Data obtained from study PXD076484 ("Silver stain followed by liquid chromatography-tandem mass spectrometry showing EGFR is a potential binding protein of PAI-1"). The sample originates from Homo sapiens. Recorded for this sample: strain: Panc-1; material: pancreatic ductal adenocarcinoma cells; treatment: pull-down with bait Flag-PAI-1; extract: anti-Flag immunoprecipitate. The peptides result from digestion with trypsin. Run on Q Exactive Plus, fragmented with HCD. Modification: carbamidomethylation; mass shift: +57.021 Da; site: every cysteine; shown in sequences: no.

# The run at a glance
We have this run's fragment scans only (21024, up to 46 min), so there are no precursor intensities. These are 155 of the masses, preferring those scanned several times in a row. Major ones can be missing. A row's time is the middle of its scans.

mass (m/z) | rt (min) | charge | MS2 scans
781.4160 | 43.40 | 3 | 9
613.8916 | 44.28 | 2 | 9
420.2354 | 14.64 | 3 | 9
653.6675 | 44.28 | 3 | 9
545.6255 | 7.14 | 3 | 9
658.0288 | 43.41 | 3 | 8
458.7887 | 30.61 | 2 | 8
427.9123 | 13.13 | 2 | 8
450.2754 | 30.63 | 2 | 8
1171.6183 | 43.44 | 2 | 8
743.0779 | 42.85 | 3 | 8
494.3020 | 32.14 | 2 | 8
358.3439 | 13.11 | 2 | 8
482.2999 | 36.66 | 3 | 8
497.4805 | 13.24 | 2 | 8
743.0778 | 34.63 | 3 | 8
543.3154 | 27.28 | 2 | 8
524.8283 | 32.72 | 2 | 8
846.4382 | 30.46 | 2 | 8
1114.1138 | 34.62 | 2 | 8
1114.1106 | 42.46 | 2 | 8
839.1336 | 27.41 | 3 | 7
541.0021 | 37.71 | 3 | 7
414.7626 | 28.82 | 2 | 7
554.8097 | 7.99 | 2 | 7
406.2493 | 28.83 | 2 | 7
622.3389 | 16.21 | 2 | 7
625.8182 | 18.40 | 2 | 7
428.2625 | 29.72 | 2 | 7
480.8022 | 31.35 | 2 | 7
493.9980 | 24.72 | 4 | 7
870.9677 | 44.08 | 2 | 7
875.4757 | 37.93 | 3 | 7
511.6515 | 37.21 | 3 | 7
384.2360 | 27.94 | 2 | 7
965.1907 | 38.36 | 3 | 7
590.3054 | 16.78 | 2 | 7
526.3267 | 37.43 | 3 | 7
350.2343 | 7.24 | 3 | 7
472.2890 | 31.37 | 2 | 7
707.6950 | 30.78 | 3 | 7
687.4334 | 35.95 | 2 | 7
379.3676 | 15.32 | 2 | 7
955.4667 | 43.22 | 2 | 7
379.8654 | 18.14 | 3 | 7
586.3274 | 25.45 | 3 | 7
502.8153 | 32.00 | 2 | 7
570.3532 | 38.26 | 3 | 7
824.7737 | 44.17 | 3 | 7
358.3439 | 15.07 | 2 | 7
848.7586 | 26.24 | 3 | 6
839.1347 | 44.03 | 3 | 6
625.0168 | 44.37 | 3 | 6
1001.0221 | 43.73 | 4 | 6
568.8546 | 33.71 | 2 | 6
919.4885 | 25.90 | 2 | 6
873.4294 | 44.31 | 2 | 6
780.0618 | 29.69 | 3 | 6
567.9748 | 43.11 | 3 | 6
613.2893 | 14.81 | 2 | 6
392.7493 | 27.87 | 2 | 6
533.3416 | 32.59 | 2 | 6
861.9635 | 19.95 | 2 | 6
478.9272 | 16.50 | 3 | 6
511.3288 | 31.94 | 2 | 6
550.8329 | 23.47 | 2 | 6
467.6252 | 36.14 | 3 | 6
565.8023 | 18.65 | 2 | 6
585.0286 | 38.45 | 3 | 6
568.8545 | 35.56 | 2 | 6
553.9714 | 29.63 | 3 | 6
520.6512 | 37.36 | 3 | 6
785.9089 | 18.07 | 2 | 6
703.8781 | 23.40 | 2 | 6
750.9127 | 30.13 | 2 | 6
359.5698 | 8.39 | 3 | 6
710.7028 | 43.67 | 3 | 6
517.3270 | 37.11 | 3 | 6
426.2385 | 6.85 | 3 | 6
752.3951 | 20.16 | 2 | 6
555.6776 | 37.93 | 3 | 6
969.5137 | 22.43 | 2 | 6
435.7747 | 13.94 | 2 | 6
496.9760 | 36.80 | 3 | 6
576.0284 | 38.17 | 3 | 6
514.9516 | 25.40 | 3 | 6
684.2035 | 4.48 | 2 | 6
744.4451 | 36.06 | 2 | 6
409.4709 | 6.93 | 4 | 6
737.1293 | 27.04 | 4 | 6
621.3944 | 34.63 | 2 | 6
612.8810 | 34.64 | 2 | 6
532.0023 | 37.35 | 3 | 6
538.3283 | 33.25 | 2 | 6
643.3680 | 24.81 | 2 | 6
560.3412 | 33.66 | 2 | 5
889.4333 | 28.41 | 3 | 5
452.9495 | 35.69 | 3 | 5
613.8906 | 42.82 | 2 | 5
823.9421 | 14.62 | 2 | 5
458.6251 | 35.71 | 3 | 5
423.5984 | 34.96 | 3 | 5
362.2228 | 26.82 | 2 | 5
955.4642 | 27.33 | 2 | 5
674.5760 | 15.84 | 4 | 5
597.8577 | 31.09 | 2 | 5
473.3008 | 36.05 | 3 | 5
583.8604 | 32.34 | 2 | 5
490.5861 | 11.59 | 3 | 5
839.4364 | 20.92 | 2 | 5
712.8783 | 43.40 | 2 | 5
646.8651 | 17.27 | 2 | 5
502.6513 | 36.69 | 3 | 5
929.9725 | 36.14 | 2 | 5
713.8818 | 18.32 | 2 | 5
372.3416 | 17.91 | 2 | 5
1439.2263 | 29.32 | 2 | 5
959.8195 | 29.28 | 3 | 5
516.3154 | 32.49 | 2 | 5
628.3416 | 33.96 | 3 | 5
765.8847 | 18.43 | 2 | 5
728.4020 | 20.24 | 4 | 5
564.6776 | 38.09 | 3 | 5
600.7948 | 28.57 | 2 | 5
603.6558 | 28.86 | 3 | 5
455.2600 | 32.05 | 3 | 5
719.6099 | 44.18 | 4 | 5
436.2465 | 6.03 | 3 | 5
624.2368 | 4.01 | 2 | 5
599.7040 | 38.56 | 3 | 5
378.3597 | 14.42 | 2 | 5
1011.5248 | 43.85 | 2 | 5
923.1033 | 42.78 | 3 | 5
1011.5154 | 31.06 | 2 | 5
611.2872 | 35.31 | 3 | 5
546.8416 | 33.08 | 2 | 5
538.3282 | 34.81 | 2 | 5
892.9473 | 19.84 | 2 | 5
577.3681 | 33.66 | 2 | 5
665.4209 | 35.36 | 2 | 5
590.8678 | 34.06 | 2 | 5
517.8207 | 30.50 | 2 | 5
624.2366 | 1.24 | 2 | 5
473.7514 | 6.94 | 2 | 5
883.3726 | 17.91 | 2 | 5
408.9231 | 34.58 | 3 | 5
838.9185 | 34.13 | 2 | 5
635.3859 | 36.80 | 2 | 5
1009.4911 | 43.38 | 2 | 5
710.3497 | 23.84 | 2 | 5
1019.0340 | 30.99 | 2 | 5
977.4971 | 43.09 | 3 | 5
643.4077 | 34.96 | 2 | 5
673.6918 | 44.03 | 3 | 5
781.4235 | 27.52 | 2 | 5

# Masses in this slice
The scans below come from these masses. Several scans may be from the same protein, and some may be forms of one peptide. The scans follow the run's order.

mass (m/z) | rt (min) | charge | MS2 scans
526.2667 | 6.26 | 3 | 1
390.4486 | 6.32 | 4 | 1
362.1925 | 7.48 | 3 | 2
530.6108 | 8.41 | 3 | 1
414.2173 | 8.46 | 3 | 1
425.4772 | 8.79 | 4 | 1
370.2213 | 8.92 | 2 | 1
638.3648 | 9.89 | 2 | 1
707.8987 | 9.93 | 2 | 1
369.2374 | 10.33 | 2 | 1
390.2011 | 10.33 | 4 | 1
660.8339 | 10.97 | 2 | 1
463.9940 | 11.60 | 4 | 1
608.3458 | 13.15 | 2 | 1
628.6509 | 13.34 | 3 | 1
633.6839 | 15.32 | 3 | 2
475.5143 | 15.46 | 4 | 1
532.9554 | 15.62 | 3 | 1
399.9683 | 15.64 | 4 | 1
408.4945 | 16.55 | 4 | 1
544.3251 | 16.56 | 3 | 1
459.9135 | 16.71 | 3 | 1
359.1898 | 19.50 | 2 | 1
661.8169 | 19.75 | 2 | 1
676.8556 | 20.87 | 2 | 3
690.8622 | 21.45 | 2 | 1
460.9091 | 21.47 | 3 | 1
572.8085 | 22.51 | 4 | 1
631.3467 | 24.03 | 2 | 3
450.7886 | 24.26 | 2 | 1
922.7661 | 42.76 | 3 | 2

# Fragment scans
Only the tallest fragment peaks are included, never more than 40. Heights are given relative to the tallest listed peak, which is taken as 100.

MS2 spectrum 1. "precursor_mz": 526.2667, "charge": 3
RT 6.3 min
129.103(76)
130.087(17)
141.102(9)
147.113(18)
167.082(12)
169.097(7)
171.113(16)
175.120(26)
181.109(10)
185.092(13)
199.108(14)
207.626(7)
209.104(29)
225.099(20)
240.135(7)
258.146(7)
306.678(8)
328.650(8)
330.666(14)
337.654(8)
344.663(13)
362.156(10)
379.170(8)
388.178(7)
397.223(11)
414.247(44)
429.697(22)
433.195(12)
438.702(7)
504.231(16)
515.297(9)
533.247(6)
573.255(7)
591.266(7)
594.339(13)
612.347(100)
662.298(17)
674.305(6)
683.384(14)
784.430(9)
Sequence: SHHAASTTTAPTPAAR, probability 99%
Peak identities: 175.120 = y1 | 414.247 = y4 | 207.626 = y4²⁺ | 515.297 = y5 | 612.347 = y6 | 306.678 = y6²⁺ | 683.384 = y7 | 784.430 = y8 | 225.099 = b2 | 362.156 = b3 | 433.195 = b4 | 504.231 = b5 | 591.266 = b6 | 397.223 = y4-NH3 | 594.339 = y6-H2O | 573.255 = b6-H2O | 674.305 = b7-H2O | 337.654 = b7-H2O²⁺ | 388.178 = b8-H2O²⁺ | 438.702 = b9-H2O²⁺ | 141.102 = int. AP-CO | 169.097 = int. AP | 171.113 = int. PT-CO | 181.109 = int. HA-CO | 199.108 = int. PT | 209.104 = int. HA | 240.135 = int. PAA

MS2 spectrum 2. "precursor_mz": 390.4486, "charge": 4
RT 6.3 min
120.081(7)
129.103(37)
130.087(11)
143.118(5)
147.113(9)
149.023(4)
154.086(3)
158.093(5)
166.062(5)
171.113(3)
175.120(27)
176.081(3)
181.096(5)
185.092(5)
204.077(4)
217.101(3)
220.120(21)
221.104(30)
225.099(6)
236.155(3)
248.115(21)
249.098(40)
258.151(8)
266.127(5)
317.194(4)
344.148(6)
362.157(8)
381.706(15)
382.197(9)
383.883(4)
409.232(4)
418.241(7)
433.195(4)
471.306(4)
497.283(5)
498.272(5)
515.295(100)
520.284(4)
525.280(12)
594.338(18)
Sequence: no reliable match

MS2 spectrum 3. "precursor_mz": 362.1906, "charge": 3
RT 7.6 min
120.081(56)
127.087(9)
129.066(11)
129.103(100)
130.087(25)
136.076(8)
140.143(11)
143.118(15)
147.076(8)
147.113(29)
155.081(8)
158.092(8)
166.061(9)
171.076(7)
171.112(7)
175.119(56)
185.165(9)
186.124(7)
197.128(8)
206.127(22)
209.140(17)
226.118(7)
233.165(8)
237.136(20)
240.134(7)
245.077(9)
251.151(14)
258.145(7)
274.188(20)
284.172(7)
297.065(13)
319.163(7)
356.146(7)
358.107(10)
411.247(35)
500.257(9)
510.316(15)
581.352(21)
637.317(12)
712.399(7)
Sequence: KEDMAVHVR, probability 99%
Peak identities: 175.119 = y1 | 274.188 = y2 | 411.247 = y3 | 206.127 = y3²⁺ | 510.316 = y4 | 581.352 = y5 | 712.399 = y6 | 258.145 = b2 | 158.092 = y1-NH3 | 240.134 = b2-H2O | 356.146 = b3-NH3

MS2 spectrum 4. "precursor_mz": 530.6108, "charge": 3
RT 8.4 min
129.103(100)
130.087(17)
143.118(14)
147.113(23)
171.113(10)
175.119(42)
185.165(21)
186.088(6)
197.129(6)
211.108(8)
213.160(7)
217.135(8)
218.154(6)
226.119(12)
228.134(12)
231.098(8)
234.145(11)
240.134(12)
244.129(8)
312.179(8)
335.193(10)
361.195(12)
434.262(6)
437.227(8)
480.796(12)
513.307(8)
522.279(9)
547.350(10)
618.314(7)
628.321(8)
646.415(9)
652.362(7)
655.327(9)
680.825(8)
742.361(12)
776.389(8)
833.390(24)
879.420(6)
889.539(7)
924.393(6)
Sequence: IVQIEQHSGASQHR, probability 90%
Peak identities: 175.119 = y1 | 312.179 = y2 | 655.327 = y6 | 742.361 = y7 | 879.420 = y8 | 213.160 = b2 | 680.825 = y12-NH3²⁺ | 185.165 = a2

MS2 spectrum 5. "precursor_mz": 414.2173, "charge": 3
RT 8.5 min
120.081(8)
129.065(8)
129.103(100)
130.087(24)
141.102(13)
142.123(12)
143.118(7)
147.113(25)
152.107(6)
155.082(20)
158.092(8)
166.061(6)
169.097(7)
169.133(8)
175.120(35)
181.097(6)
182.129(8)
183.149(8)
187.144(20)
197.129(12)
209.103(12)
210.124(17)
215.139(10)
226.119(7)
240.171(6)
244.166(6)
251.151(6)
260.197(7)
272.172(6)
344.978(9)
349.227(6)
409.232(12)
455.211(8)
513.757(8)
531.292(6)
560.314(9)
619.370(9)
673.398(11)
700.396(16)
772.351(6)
Sequence: LTPADKAEHMK, probability 60%
Peak identities: 147.113 = y1 | 513.757 = y9²⁺ | 215.139 = b2 | 129.103 = y1-H2O | 130.087 = y1-NH3 | 197.129 = b2-H2O | 187.144 = a2

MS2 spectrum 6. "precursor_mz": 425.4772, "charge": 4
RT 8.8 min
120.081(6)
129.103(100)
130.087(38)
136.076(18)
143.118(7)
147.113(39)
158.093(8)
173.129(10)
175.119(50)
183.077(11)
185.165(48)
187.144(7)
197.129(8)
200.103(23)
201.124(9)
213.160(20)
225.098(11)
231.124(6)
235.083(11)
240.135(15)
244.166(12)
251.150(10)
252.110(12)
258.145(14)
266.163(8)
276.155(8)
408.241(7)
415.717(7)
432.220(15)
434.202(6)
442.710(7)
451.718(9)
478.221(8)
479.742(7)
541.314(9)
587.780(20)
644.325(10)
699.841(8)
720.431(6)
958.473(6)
Sequence: VIAQLSECEKHKEK, probability 99%
Peak identities: 147.113 = y1 | 276.155 = y2 | 541.314 = y4 | 958.473 = y7 | 479.742 = y7²⁺ | 587.780 = y9²⁺ | 644.325 = y10²⁺ | 213.160 = b2 | 129.103 = y1-H2O | 130.087 = y1-NH3 | 258.145 = y2-H2O | 699.841 = y11-NH3²⁺ | 185.165 = a2

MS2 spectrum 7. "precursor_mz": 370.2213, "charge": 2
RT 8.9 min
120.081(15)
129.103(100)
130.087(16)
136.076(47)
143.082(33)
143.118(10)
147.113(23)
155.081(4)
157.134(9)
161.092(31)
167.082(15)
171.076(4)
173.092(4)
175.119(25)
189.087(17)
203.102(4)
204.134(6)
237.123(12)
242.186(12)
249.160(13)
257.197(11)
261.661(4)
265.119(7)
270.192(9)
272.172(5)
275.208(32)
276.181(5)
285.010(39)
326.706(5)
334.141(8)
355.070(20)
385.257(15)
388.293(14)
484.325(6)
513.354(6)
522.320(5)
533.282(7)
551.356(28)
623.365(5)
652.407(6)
Sequence: KGGHKGR, probability 60%
Peak identities: 175.119 = y1

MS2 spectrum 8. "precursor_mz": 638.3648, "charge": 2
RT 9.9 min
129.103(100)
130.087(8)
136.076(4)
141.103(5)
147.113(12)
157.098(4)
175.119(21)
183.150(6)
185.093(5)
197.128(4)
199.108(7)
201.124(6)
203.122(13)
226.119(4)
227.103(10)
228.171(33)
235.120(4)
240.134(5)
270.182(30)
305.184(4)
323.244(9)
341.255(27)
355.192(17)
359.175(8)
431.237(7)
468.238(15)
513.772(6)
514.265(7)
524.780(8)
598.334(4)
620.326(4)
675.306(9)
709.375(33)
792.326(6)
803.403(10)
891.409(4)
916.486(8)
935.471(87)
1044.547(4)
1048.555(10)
Sequence: VKIPEPHTQAR, probability 90%
Peak identities: 175.119 = y1 | 709.375 = y6 | 355.192 = y6²⁺ | 935.471 = y8 | 468.238 = y8²⁺ | 1048.555 = y9 | 524.780 = y9²⁺ | 228.171 = b2 | 341.255 = b3 | 323.244 = b3-H2O | 199.108 = int. PE-CO | 227.103 = int. PE | 235.120 = int. PH

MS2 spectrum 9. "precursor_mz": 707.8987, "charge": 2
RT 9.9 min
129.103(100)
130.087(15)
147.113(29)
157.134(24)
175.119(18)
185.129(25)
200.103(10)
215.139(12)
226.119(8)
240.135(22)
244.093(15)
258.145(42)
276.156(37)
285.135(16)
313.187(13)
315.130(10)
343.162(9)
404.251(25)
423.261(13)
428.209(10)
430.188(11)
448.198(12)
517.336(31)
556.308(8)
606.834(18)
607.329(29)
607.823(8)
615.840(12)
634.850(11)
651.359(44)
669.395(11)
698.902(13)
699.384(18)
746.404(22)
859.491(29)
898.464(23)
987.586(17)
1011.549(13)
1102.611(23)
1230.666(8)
Sequence: IAQDKLNDIKEK, probability 99%
Peak identities: 147.113 = y1 | 276.156 = y2 | 404.251 = y3 | 517.336 = y4 | 746.404 = y6 | 859.491 = y7 | 987.586 = y8 | 1102.611 = y9 | 1230.666 = y10 | 615.840 = y10²⁺ | 651.359 = y11²⁺ | 185.129 = b2 | 313.187 = b3 | 556.308 = b5 | 669.395 = b6 | 898.464 = b8 | 1011.549 = b9 | 634.850 = b11²⁺ | 129.103 = y1-H2O | 130.087 = y1-NH3 | 258.145 = y2-H2O | 606.834 = y10-H2O²⁺ | 607.329 = y10-NH3²⁺ | 157.134 = a2 | 699.384 = precursor-NH3²⁺ | 200.103 = int. AQ | 244.093 = int. QD | 315.130 = int. AQD | 343.162 = int. LND

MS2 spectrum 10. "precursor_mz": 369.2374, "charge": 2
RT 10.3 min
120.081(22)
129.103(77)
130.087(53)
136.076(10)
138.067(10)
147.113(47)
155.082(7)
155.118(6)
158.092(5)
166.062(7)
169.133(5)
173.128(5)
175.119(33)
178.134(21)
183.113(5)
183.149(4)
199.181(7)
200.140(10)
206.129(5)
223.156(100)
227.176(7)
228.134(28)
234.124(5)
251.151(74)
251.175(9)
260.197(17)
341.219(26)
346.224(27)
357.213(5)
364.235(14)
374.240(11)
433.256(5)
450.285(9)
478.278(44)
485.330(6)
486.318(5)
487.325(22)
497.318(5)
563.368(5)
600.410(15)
Sequence: HLIGGIK, probability 98%
Peak identities: 147.113 = y1 | 260.197 = y2 | 374.240 = y4 | 487.325 = y5 | 600.410 = y6 | 251.151 = b2 | 364.235 = b3 | 478.278 = b5 | 129.103 = y1-H2O | 130.087 = y1-NH3 | 357.213 = y4-NH3 | 346.224 = b3-H2O | 223.156 = a2 | 450.285 = a5 | 199.181 = int. LI-CO | 227.176 = int. LI | 228.134 = int. IGG | 341.219 = int. LIGG

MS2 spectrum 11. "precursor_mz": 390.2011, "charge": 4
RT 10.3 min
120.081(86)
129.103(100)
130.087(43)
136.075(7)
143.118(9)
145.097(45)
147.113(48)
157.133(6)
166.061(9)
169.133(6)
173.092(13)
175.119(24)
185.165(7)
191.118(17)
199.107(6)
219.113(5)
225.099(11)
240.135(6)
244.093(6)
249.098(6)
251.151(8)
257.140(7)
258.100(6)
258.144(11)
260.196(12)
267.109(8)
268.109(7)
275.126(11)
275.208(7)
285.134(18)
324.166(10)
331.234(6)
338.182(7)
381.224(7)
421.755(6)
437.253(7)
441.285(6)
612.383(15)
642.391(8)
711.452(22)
Sequence: AFHHESKENFALK, probability 90%
Peak identities: 147.113 = y1 | 260.196 = y2 | 331.234 = y3 | 219.113 = b2 | 129.103 = y1-H2O | 130.087 = y1-NH3 | 191.118 = a2 | 120.081 = imm F

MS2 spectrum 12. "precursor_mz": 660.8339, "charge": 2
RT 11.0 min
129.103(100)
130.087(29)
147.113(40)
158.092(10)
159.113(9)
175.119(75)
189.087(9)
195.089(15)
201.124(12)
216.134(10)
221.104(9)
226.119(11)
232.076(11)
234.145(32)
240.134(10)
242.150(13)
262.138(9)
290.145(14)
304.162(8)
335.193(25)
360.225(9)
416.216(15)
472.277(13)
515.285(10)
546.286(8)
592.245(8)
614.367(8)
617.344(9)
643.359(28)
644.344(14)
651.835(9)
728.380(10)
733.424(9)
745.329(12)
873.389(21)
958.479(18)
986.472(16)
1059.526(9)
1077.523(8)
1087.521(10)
Sequence: ACEIRDQITSK, probability 99%
Peak identities: 147.113 = y1 | 234.145 = y2 | 335.193 = y3 | 232.076 = b2 | 745.329 = b6 | 873.389 = b7 | 986.472 = b8 | 1087.521 = b9 | 129.103 = y1-H2O | 130.087 = y1-NH3 | 216.134 = y2-H2O | 958.479 = a8 | 1059.526 = a9

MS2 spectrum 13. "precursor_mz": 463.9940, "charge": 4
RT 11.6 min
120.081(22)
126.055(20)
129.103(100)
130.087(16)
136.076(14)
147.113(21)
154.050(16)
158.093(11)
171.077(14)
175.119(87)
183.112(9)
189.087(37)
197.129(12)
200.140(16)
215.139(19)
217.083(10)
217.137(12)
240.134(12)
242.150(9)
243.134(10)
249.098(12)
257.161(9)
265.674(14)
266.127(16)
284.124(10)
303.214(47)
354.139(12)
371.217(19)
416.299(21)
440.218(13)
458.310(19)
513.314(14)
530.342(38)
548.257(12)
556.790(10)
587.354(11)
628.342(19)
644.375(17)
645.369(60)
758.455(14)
Sequence: SEHQKLEENIDNIKR, probability 99%
Peak identities: 175.119 = y1 | 303.214 = y2 | 416.299 = y3 | 530.342 = y4 | 265.674 = y4²⁺ | 645.369 = y5 | 758.455 = y6 | 217.083 = b2 | 354.139 = b3 | 548.257 = b9²⁺ | 158.093 = y1-NH3 | 200.140 = y3-NH3²⁺ | 513.314 = y4-NH3 | 257.161 = y4-NH3²⁺ | 628.342 = y5-NH3 | 371.217 = y6-NH3²⁺ | 556.790 = y9-H2O²⁺ | 189.087 = a2 | 215.139 = int. LE-CO | 243.134 = int. LE | 266.127 = int. HQ

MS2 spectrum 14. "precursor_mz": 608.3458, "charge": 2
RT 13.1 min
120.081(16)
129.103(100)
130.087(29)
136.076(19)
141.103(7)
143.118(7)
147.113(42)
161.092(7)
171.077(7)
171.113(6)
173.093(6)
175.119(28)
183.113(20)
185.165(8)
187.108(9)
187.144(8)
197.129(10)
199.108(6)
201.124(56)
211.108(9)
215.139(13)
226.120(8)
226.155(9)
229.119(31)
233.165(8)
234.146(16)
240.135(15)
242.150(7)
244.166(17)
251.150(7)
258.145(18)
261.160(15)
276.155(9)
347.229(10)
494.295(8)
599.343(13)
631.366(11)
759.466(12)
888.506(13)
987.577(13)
Sequence: EVVEKELLEK, probability 99%
Peak identities: 147.113 = y1 | 276.155 = y2 | 631.366 = y5 | 759.466 = y6 | 888.506 = y7 | 987.577 = y8 | 494.295 = y8²⁺ | 229.119 = b2 | 129.103 = y1-H2O | 130.087 = y1-NH3 | 258.145 = y2-H2O | 211.108 = b2-H2O | 201.124 = a2 | 599.343 = precursor-H2O²⁺

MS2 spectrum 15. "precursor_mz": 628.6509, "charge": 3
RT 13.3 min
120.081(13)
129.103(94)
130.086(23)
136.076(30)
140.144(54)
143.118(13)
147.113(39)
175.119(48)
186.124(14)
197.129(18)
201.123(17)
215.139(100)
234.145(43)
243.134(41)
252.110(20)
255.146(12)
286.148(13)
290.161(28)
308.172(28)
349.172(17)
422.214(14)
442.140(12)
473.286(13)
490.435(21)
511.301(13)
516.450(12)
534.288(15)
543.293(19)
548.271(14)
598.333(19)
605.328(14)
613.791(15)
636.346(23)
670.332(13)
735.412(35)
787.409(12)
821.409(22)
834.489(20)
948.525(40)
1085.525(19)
Sequence: LEGDLSLAHEDVAGKDSK, probability 90%
Peak identities: 147.113 = y1 | 234.145 = y2 | 349.172 = y3 | 534.288 = y5 | 605.328 = y6 | 1085.525 = y10 | 821.409 = y16²⁺ | 243.134 = b2 | 129.103 = y1-H2O | 130.086 = y1-NH3 | 670.332 = y13-NH3²⁺ | 215.139 = a2

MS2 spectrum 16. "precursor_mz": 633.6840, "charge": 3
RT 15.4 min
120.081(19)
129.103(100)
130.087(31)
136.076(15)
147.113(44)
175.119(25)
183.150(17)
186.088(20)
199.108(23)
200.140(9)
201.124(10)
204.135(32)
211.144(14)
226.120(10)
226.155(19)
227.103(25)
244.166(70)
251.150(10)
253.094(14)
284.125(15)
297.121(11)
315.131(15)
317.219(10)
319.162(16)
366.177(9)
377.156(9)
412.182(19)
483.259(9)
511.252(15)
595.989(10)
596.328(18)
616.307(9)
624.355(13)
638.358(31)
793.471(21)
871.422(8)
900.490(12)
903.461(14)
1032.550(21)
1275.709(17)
Sequence: LPEGQVPEGAGLKEHLPK, probability 60%
Peak identities: 147.113 = y1 | 244.166 = y2 | 1275.709 = y12 | 638.358 = y12²⁺ | 595.989 = y17³⁺ | 211.144 = b2 | 129.103 = y1-H2O | 130.087 = y1-NH3 | 226.155 = y2-H2O | 183.150 = a2 | 186.088 = int. GAG | 284.125 = int. PEG | 297.121 = int. EGQ-H2O | 315.131 = int. EGQ | 412.182 = int. PEGQ | 511.252 = int. PEGQV | 596.328 = y17³⁺ iso1

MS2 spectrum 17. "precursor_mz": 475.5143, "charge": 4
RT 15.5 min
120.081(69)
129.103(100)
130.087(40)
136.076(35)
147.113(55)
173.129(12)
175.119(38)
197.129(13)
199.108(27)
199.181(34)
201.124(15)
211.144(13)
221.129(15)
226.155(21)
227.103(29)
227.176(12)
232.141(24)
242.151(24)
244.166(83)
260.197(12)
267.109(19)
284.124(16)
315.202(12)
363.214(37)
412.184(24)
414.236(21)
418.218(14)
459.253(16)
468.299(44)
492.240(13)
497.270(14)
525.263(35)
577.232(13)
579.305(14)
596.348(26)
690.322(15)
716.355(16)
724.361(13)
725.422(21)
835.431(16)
Sequence: LPEGQVPEGAGLKEHLPK, probability 60%
Peak identities: 147.113 = y1 | 244.166 = y2 | 211.144 = b2 | 525.263 = b5 | 129.103 = y1-H2O | 130.087 = y1-NH3 | 226.155 = y2-H2O | 497.270 = a5 | 242.151 = int. AGL | 284.124 = int. PEG | 412.184 = int. PEGQ

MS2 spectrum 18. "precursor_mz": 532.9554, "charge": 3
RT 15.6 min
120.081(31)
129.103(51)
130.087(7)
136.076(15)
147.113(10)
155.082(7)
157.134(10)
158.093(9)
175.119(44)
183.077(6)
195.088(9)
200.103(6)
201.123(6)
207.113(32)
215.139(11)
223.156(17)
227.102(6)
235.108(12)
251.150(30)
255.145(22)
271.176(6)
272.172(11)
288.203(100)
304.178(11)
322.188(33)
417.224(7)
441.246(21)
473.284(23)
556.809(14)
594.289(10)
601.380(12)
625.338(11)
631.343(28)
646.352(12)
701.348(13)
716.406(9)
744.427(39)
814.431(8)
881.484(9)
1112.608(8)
Sequence: SFLHGPELDKGQLR, probability 99%
Peak identities: 175.119 = y1 | 288.203 = y2 | 473.284 = y4 | 601.380 = y5 | 716.406 = y6 | 1112.608 = y10 | 556.809 = y10²⁺ | 625.338 = y11²⁺ | 417.224 = y11³⁺ | 235.108 = b2 | 158.093 = y1-NH3 | 271.176 = y2-NH3 | 207.113 = a2 | 155.082 = int. GP | 195.088 = int. HG | 223.156 = int. LH-CO | 227.102 = int. PE | 251.150 = int. LH | 120.081 = imm F
Looks chimeric with: ALHLVEDLR/2 at m/z 533.31, with 322.188 = b3 | 631.343 = y5 | 744.427 = y6 | 881.484 = y7

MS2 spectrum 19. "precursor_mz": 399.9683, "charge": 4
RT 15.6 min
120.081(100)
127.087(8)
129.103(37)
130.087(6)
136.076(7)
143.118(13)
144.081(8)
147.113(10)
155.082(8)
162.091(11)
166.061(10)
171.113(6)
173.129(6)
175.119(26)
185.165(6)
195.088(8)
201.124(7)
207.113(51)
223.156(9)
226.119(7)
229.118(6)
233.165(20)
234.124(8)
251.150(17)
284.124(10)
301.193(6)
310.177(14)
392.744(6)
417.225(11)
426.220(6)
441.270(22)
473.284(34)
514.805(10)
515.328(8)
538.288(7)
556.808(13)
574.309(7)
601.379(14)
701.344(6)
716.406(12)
The same neutral mass as scan 18, in a different charge state and at about the same time. Recurring here: scan 18's y1, y4, y5, y6, y10²⁺ and y11³⁺.
Sequence: SFLHGPELDKGQLR, probability 90%
Peak identities: 175.119 = y1 | 473.284 = y4 | 601.379 = y5 | 301.193 = y5²⁺ | 716.406 = y6 | 556.808 = y10²⁺ | 417.225 = y11³⁺ | 234.124 = b4-H2O²⁺ | 207.113 = a2 | 127.087 = int. GP-CO | 155.082 = int. GP | 195.088 = int. HG | 201.124 = int. LD-CO | 223.156 = int. LH-CO | 229.118 = int. LD | 251.150 = int. LH | 284.124 = int. GPE | 120.081 = imm F

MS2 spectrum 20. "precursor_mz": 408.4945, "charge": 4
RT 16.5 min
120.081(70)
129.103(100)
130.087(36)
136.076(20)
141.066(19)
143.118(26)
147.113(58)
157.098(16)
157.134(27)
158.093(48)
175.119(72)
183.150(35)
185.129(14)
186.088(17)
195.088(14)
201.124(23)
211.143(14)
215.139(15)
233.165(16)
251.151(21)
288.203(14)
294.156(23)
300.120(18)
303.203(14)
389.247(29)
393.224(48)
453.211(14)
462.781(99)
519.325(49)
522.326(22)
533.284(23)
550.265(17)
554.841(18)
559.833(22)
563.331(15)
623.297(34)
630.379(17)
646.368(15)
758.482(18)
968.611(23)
Sequence: LPSDLHPIKVVEGVK, probability 90%
Peak identities: 147.113 = y1 | 303.203 = y3 | 630.379 = y6 | 758.482 = y7 | 968.611 = y9 | 211.143 = b2 | 129.103 = y1-H2O | 130.087 = y1-NH3 | 183.150 = a2

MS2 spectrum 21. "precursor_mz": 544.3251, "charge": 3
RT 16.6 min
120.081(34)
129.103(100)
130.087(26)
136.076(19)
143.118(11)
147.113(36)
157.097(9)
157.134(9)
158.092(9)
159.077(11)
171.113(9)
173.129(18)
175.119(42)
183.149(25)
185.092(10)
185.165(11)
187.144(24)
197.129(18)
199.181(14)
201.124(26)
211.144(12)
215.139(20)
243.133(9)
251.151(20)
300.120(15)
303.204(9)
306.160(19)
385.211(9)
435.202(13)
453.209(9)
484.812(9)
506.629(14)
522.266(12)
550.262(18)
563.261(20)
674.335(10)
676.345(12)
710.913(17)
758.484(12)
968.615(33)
Same neutral mass as scan 20, in a different charge state and at about the same time. Shared peaks include scan 20's b2, y1, y3, y7 and y9.
Sequence: LPSDLHPIKVVEGVK, probability 90%
Peak identities: 147.113 = y1 | 303.204 = y3 | 758.484 = y7 | 968.615 = y9 | 484.812 = y9²⁺ | 710.913 = y13²⁺ | 506.629 = y14³⁺ | 211.144 = b2 | 129.103 = y1-H2O | 130.087 = y1-NH3 | 183.149 = a2 | 300.120 = int. PSD | 385.211 = int. VVEG | 453.209 = int. SDLH | 550.262 = int. PSDLH

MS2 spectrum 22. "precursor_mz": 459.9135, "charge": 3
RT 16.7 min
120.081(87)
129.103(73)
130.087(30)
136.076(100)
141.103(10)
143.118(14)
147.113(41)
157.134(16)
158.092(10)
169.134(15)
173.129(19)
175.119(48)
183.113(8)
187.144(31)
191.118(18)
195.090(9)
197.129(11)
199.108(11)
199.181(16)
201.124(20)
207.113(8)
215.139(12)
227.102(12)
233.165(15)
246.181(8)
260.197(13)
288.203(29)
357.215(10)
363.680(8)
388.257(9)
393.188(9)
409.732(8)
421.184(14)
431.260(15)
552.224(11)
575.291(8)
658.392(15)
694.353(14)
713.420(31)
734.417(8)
Sequence: LPEGHMPEVAGLK, probability 90%
Peak identities: 147.113 = y1 | 260.197 = y2 | 388.257 = y4 | 713.420 = y7 | 357.215 = y7²⁺ | 129.103 = y1-H2O | 130.087 = y1-NH3 | 575.291 = y11-H2O²⁺

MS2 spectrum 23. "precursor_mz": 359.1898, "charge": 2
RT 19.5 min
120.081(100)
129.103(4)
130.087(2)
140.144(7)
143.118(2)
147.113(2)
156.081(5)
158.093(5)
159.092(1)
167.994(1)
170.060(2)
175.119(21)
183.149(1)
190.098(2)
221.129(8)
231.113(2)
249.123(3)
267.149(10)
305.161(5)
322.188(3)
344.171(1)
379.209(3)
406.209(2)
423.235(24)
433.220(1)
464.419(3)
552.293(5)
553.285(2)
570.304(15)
Sequence: unidentified

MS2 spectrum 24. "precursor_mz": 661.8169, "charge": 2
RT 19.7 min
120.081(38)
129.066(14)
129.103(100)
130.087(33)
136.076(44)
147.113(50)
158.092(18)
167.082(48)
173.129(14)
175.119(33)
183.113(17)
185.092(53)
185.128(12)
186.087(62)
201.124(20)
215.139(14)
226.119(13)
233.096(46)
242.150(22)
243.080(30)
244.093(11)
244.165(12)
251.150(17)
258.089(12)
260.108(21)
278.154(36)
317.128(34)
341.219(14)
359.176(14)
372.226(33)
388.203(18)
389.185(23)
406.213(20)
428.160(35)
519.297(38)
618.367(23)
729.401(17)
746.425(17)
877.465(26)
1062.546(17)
Sequence: EMGQMQVLQMK, probability 99%
Peak identities: 147.113 = y1 | 278.154 = y2 | 406.213 = y3 | 519.297 = y4 | 618.367 = y5 | 746.425 = y6 | 877.465 = y7 | 1062.546 = y9 | 129.103 = y1-H2O | 130.087 = y1-NH3 | 388.203 = y3-H2O | 389.185 = y3-NH3 | 729.401 = y6-NH3 | 243.080 = b2-H2O | 428.160 = b4-H2O | 233.096 = a2 | 317.128 = int. MGQ | 341.219 = int. QVL | 359.176 = int. MQV

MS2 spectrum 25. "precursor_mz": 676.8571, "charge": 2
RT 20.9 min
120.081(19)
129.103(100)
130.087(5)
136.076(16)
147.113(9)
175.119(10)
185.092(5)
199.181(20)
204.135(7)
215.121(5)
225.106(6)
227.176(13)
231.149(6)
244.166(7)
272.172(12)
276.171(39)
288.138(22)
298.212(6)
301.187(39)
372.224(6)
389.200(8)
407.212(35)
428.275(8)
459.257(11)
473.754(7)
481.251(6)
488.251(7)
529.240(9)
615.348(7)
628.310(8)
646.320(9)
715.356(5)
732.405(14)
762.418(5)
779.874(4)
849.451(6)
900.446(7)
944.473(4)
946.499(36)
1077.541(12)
Sequence: FKMPSFGVSAPGK, probability 99%
Peak identities: 147.113 = y1 | 204.135 = y2 | 301.187 = y3 | 372.224 = y4 | 459.257 = y5 | 615.348 = y7 | 762.418 = y8 | 849.451 = y9 | 946.499 = y10 | 473.754 = y10²⁺ | 1077.541 = y11 | 276.171 = b2 | 407.212 = b3 | 129.103 = y1-H2O | 130.087 = y1-NH3 | 389.200 = b3-H2O | 185.092 = int. PS | 488.251 = int. PSFGV | 120.081 = imm F

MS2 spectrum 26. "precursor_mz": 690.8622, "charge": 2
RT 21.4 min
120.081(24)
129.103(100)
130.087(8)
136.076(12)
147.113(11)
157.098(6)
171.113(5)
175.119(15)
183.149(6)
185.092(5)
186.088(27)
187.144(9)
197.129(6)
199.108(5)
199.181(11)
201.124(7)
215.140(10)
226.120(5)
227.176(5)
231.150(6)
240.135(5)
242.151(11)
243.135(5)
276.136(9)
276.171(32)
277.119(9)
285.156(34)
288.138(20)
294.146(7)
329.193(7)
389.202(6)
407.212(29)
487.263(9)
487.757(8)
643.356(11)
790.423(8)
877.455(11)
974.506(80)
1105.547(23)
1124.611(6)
Sequence: FKMPSFGVSAPGR, probability 99%
Peak identities: 175.119 = y1 | 329.193 = y3 | 487.263 = y5 | 643.356 = y7 | 790.423 = y8 | 877.455 = y9 | 974.506 = y10 | 487.757 = y10²⁺ | 1105.547 = y11 | 276.171 = b2 | 407.212 = b3 | 285.156 = y6-NH3²⁺ | 389.202 = b3-H2O | 129.103 = int. GV-CO | 157.098 = int. GV | 185.092 = int. PS | 226.120 = int. APG | 120.081 = imm F

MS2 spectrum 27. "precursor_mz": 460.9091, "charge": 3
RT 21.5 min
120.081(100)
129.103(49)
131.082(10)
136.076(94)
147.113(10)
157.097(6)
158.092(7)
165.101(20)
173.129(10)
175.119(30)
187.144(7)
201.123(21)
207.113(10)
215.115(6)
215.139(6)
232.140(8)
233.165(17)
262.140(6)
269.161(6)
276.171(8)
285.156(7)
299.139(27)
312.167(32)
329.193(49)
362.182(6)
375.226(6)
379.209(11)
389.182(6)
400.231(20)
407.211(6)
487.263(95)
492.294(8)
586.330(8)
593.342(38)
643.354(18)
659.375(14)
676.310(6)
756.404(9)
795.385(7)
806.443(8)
The same neutral mass as scan 26, in a different charge state and at about the same time. Recurring here: that scan's b2, b3, y1, y3, y5 and y7.
Sequence: FKMPSFGVSAPGR, probability 98%
Peak identities: 175.119 = y1 | 232.140 = y2 | 329.193 = y3 | 165.101 = y3²⁺ | 400.231 = y4 | 487.263 = y5 | 586.330 = y6 | 643.354 = y7 | 276.171 = b2 | 407.211 = b3 | 795.385 = b7 | 158.092 = y1-NH3 | 215.115 = y2-NH3 | 312.167 = y3-NH3 | 285.156 = y6-NH3²⁺ | 129.103 = int. GV-CO | 157.097 = int. GV | 389.182 = int. PSFG | 120.081 = imm F
Looks chimeric with: YYTLFGR/2 at m/z 460.24, with 379.209 = y3 | 492.294 = y4 | 593.342 = y5 | 756.404 = y6

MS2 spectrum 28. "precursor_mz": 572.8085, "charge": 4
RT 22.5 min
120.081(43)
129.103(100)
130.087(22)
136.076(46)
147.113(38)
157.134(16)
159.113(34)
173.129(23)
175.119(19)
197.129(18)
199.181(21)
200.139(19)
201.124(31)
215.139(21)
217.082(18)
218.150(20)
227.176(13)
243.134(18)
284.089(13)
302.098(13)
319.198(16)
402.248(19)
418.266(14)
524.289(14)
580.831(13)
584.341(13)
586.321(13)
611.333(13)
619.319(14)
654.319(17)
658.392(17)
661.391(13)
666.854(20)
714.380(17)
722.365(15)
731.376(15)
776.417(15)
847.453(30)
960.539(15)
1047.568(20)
Sequence: AKLDSAQLEGDLSLADKDVTAK, probability 99%
Peak identities: 147.113 = y1 | 218.150 = y2 | 319.198 = y3 | 418.266 = y4 | 661.391 = y6 | 776.417 = y7 | 847.453 = y8 | 960.539 = y9 | 1047.568 = y10 | 524.289 = y10²⁺ | 580.831 = y11²⁺ | 666.854 = y13²⁺ | 731.376 = y14²⁺ | 200.139 = b2 | 586.321 = b6 | 714.380 = b7 | 129.103 = y1-H2O | 130.087 = y1-NH3 | 201.124 = y2-NH3 | 722.365 = y14-H2O²⁺ | 215.139 = int. LE-CO | 243.134 = int. LE | 284.089 = int. EGD-H2O | 302.098 = int. EGD

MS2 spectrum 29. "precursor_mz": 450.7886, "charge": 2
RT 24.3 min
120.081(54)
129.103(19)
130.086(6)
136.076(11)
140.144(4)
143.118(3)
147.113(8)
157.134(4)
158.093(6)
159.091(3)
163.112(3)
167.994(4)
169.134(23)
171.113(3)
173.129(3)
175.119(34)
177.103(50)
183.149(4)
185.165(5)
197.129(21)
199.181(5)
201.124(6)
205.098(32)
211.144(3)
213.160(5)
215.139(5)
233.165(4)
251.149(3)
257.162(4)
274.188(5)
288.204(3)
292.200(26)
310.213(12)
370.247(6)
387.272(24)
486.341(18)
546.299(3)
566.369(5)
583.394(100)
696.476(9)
Sequence: GFLPVLVR, probability 99%
Peak identities: 175.119 = y1 | 274.188 = y2 | 387.272 = y3 | 486.341 = y4 | 583.394 = y5 | 292.200 = y5²⁺ | 696.476 = y6 | 205.098 = b2 | 158.093 = y1-NH3 | 257.162 = y2-NH3 | 370.247 = y3-NH3 | 566.369 = y5-NH3 | 177.103 = a2 | 169.134 = int. PV-CO | 183.149 = int. LP-CO | 185.165 = int. VL-CO | 197.129 = int. PV | 211.144 = int. LP | 213.160 = int. VL | 310.213 = int. LPV | 120.081 = imm F

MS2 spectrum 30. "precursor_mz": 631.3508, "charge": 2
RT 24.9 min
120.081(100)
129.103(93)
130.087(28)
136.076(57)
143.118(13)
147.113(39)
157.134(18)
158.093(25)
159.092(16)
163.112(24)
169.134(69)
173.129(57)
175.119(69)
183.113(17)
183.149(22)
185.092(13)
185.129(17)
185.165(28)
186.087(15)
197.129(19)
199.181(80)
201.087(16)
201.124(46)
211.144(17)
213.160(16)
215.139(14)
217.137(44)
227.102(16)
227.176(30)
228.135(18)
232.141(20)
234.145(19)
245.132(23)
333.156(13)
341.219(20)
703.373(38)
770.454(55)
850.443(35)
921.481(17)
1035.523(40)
Sequence: LINAFASLAEGR, probability 99%
Peak identities: 175.119 = y1 | 232.141 = y2 | 703.373 = y7 | 850.443 = y8 | 921.481 = y9 | 1035.523 = y10 | 227.176 = b2 | 341.219 = b3 | 158.093 = y1-NH3 | 199.181 = a2 | 333.156 = int. NAF | 120.081 = imm F

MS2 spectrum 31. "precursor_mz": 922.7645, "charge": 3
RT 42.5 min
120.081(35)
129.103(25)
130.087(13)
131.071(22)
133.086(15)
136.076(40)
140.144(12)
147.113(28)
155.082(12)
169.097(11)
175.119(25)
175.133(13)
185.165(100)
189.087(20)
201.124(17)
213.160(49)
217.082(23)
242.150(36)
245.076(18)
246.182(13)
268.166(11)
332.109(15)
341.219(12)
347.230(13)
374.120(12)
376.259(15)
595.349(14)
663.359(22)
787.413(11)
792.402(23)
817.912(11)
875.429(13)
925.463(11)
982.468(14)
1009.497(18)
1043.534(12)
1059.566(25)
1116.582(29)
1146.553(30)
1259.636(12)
Sequence: no reliable match

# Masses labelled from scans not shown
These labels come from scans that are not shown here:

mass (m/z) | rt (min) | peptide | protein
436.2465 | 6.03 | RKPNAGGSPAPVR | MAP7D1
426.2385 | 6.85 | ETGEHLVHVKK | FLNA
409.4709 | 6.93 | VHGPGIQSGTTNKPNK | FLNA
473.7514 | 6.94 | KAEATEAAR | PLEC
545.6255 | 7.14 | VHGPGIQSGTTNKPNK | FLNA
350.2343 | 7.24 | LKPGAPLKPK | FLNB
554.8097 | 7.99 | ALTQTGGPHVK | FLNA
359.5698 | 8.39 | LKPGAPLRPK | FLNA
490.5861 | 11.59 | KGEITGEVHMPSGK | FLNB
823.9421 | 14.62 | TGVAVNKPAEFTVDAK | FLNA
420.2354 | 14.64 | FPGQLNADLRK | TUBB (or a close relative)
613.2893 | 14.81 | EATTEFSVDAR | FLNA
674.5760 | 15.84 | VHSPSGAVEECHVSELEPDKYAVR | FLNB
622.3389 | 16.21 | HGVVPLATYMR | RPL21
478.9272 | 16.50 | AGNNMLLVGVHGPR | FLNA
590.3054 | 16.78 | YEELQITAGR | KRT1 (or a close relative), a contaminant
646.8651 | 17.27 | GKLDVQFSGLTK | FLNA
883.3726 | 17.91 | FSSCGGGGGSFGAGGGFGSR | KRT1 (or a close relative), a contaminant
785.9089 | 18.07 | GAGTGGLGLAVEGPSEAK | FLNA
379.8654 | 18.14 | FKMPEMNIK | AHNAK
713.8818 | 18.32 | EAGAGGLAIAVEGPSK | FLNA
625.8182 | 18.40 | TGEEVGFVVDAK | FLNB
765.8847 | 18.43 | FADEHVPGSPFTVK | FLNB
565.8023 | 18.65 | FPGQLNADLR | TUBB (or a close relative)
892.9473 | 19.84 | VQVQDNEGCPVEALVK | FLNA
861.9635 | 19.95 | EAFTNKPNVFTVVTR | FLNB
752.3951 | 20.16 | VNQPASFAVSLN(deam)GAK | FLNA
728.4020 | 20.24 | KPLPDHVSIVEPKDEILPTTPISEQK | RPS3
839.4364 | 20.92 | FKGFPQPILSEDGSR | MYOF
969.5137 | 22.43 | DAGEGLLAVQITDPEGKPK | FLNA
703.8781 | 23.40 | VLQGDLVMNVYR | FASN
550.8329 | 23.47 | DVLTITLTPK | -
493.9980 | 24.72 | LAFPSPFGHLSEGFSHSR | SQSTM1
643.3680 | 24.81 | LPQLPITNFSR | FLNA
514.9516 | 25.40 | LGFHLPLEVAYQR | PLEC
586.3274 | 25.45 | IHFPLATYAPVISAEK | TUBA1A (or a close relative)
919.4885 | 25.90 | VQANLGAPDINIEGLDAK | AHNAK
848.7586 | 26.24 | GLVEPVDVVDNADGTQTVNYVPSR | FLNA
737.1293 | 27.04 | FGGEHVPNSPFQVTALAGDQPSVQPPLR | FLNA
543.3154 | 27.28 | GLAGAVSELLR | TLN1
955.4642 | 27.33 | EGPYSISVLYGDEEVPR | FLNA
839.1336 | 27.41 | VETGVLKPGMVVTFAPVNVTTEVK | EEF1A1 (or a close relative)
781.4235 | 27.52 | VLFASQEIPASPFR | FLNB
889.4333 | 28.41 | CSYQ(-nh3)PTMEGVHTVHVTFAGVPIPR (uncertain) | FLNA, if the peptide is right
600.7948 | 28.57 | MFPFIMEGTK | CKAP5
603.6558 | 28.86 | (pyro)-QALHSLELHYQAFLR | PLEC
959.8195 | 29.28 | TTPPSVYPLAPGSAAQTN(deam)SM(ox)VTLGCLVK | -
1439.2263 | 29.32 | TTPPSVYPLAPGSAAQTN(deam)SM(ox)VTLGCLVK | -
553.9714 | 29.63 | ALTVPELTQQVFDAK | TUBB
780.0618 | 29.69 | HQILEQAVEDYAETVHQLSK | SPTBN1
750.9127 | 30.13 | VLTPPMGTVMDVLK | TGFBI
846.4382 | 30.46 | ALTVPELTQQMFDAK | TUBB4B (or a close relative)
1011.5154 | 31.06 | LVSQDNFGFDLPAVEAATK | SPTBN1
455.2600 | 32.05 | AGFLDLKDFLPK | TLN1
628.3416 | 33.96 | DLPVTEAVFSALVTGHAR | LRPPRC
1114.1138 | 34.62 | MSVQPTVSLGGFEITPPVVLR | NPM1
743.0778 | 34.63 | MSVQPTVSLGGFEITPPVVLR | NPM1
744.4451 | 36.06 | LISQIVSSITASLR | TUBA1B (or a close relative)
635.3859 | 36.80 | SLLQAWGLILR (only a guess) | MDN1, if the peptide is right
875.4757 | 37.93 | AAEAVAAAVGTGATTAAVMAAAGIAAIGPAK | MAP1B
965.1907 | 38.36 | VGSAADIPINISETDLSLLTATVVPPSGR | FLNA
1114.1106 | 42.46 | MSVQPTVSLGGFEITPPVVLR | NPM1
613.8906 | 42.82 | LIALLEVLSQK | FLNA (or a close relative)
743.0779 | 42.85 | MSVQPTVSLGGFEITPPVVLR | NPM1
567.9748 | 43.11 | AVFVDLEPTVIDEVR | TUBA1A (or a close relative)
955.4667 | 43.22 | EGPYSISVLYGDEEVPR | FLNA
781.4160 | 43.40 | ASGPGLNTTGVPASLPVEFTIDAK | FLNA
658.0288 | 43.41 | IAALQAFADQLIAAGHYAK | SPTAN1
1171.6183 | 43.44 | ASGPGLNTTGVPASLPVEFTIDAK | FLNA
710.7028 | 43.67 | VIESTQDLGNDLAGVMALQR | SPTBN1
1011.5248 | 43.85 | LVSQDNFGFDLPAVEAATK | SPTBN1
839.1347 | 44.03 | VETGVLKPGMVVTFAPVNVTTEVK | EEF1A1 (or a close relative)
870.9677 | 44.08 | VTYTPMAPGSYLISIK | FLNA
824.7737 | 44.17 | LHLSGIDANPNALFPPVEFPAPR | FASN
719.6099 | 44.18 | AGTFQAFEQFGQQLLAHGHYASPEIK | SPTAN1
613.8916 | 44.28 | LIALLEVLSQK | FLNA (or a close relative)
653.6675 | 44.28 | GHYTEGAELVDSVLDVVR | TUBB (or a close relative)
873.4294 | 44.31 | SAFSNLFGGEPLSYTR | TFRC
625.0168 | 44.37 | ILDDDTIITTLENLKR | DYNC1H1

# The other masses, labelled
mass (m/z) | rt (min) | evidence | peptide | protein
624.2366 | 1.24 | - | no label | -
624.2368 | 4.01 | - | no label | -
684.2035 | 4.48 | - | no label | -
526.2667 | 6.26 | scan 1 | SHHAASTTTAPTPAAR | HUWE1
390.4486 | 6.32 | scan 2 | no label | -
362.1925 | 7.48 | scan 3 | KEDMAVHVR | HUWE1
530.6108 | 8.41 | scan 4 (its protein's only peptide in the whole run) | IVQIEQHSGASQHR | VPS13B (rests on one peptide)
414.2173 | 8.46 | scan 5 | LTPADKAEHMK (uncertain) | AUP1, if the peptide is right
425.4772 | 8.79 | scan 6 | VIAQLSECEKHKEK | RAD50
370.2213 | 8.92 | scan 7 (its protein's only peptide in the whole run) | KGGHKGR (uncertain) | PDAP1, if the peptide is right (rests on one peptide)
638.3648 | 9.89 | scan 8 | VKIPEPHTQAR | AHNAK2
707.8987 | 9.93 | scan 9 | IAQDKLNDIKEK | RAD50
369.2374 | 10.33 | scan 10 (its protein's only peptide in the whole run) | HLIGGIK | FBH1 (rests on one peptide)
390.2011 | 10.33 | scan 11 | AFHHESKENFALK | HMMR
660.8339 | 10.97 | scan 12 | ACEIRDQITSK | RAD50
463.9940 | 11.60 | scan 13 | SEHQKLEENIDNIKR | RAD50
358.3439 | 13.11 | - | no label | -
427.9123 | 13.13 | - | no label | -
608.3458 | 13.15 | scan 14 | EVVEKELLEK | RB1CC1
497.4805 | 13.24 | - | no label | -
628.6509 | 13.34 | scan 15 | LEGDLSLAHEDVAGKDSK | AHNAK2
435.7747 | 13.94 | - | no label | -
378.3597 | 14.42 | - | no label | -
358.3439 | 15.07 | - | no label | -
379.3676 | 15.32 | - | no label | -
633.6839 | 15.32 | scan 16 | LPEGQVPEGAGLKEHLPK (uncertain) | AHNAK2, if the peptide is right
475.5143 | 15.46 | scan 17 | LPEGQVPEGAGLKEHLPK (uncertain) | AHNAK2, if the peptide is right
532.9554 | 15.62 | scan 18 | SFLHGPELDKGQLR | CD70
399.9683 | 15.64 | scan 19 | SFLHGPELDKGQLR | CD70
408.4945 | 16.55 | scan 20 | LPSDLHPIKVVEGVK | POLR2A
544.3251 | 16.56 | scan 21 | LPSDLHPIKVVEGVK | POLR2A
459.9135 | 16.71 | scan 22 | LPEGHMPEVAGLK | AHNAK2
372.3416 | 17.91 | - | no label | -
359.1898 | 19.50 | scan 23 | no label | -
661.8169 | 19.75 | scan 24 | EMGQMQVLQMK | RAD50
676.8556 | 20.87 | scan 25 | FKMPSFGVSAPGK | AHNAK2
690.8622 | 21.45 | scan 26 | FKMPSFGVSAPGR | AHNAK2
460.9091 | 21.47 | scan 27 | FKMPSFGVSAPGR | AHNAK2
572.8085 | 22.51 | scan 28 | AKLDSAQLEGDLSLADKDVTAK | AHNAK2
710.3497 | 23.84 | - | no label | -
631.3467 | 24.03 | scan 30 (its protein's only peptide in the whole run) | LINAFASLAEGR | ARMC9 (rests on one peptide)
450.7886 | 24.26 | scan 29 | GFLPVLVR | HUWE1
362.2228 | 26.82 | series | probably an ethoxylated polymer, in a series with steps of C2H4O | -
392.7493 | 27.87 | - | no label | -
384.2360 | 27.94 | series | probably an ethoxylated polymer, in a series with steps of C2H4O | -
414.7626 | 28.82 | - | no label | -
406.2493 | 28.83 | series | probably an ethoxylated polymer, in a series with steps of C2H4O | -
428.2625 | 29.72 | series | probably an ethoxylated polymer, in a series with steps of C2H4O | -
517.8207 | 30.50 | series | probably an ethoxylated polymer, in a series with steps of C2H4O | -
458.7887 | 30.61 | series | probably an ethoxylated polymer, in a series with steps of C2H4O | -
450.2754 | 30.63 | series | probably an ethoxylated polymer, in a series with steps of C2H4O | -
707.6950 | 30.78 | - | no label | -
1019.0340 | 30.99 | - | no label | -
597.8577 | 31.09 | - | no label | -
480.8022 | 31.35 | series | probably an ethoxylated polymer, in a series with steps of C2H4O | -
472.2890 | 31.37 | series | probably an ethoxylated polymer, in a series with steps of C2H4O | -
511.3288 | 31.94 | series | probably an ethoxylated polymer, in a series with steps of C2H4O | -
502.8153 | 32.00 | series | probably an ethoxylated polymer, in a series with steps of C2H4O | -
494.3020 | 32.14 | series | probably an ethoxylated polymer, in a series with steps of C2H4O | -
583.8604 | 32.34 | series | probably an ethoxylated polymer, in a series with steps of C2H4O | -
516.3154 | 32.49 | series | probably an ethoxylated polymer, in a series with steps of C2H4O | -
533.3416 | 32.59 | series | probably an ethoxylated polymer, in a series with steps of C2H4O | -
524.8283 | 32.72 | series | probably an ethoxylated polymer, in a series with steps of C2H4O | -
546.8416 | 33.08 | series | probably an ethoxylated polymer, in a series with steps of C2H4O | -
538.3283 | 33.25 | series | probably an ethoxylated polymer, in a series with steps of C2H4O | -
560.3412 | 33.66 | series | probably an ethoxylated polymer, in a series with steps of C2H4O | -
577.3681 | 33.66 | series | probably an ethoxylated polymer, in a series with steps of C2H4O | -
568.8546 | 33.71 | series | probably an ethoxylated polymer, in a series with steps of C2H4O | -
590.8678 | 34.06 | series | probably an ethoxylated polymer, in a series with steps of C2H4O | -
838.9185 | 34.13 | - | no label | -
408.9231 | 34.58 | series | probably an ethoxylated polymer, in a series with steps of C2H4O | -
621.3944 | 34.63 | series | probably an ethoxylated polymer, in a series with steps of C2H4O | -
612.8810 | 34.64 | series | probably an ethoxylated polymer, in a series with steps of C2H4O | -
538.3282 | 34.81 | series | probably an ethoxylated polymer, in a series with steps of C2H4O | -
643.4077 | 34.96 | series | probably an ethoxylated polymer, in a series with steps of C2H4O | -
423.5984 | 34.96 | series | probably an ethoxylated polymer, in a series with steps of C2H4O | -
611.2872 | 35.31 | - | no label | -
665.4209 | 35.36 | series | probably an ethoxylated polymer, in a series with steps of C2H4O | -
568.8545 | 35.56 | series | probably an ethoxylated polymer, in a series with steps of C2H4O | -
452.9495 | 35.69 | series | probably an ethoxylated polymer, in a series with steps of C2H4O | -
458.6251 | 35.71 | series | probably an ethoxylated polymer, in a series with steps of C2H4O | -
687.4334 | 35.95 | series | probably an ethoxylated polymer, in a series with steps of C2H4O | -
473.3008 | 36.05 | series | probably an ethoxylated polymer, in a series with steps of C2H4O | -
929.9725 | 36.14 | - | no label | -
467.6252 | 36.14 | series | probably an ethoxylated polymer, in a series with steps of C2H4O | -
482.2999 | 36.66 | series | probably an ethoxylated polymer, in a series with steps of C2H4O | -
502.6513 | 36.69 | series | probably an ethoxylated polymer, in a series with steps of C2H4O | -
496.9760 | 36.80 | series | probably an ethoxylated polymer, in a series with steps of C2H4O | -
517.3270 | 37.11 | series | probably an ethoxylated polymer, in a series with steps of C2H4O | -
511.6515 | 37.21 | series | probably an ethoxylated polymer, in a series with steps of C2H4O | -
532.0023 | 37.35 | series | probably an ethoxylated polymer, in a series with steps of C2H4O | -
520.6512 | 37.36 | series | probably an ethoxylated polymer, in a series with steps of C2H4O | -
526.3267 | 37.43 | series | probably an ethoxylated polymer, in a series with steps of C2H4O | -
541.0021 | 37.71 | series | probably an ethoxylated polymer, in a series with steps of C2H4O | -
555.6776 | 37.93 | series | probably an ethoxylated polymer, in a series with steps of C2H4O | -
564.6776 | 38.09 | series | probably an ethoxylated polymer, in a series with steps of C2H4O | -
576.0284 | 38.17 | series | probably an ethoxylated polymer, in a series with steps of C2H4O | -
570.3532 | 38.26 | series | probably an ethoxylated polymer, in a series with steps of C2H4O | -
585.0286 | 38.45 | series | probably an ethoxylated polymer, in a series with steps of C2H4O | -
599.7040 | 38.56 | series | probably an ethoxylated polymer, in a series with steps of C2H4O | -
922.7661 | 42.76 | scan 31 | no label | -
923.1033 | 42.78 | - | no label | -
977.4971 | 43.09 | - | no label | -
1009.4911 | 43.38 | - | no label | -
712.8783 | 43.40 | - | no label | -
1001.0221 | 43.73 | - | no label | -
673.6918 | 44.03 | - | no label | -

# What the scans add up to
- Scans 1, 3 and 29: 3 peptides of E3 ubiquitin-protein ligase HUWE1 (HUWE1, Q7Z6Z7). These scans cover residues 357-364, 1084-1099 and 4014-4022 of its 4374 residues.
- Scans 6, 9, 12, 13 and 24: 5 peptides of DNA repair protein RAD50 (RAD50, Q92878). These scans cover residues 220-230, 939-950, 983-996 and 1044-1069 of its 1312 residues.
- Scans 8, 15, 22, 25, 26, 27 and 28: 6 peptides of Protein AHNAK2 (AHNAK2, Q8IVF2). These scans cover residues 838-850, 1993-2005, 3778-3799, 4531-4543, 4610-4627 and 5523-5533 of its 5795 residues. Scans 16 and 17 may belong here too.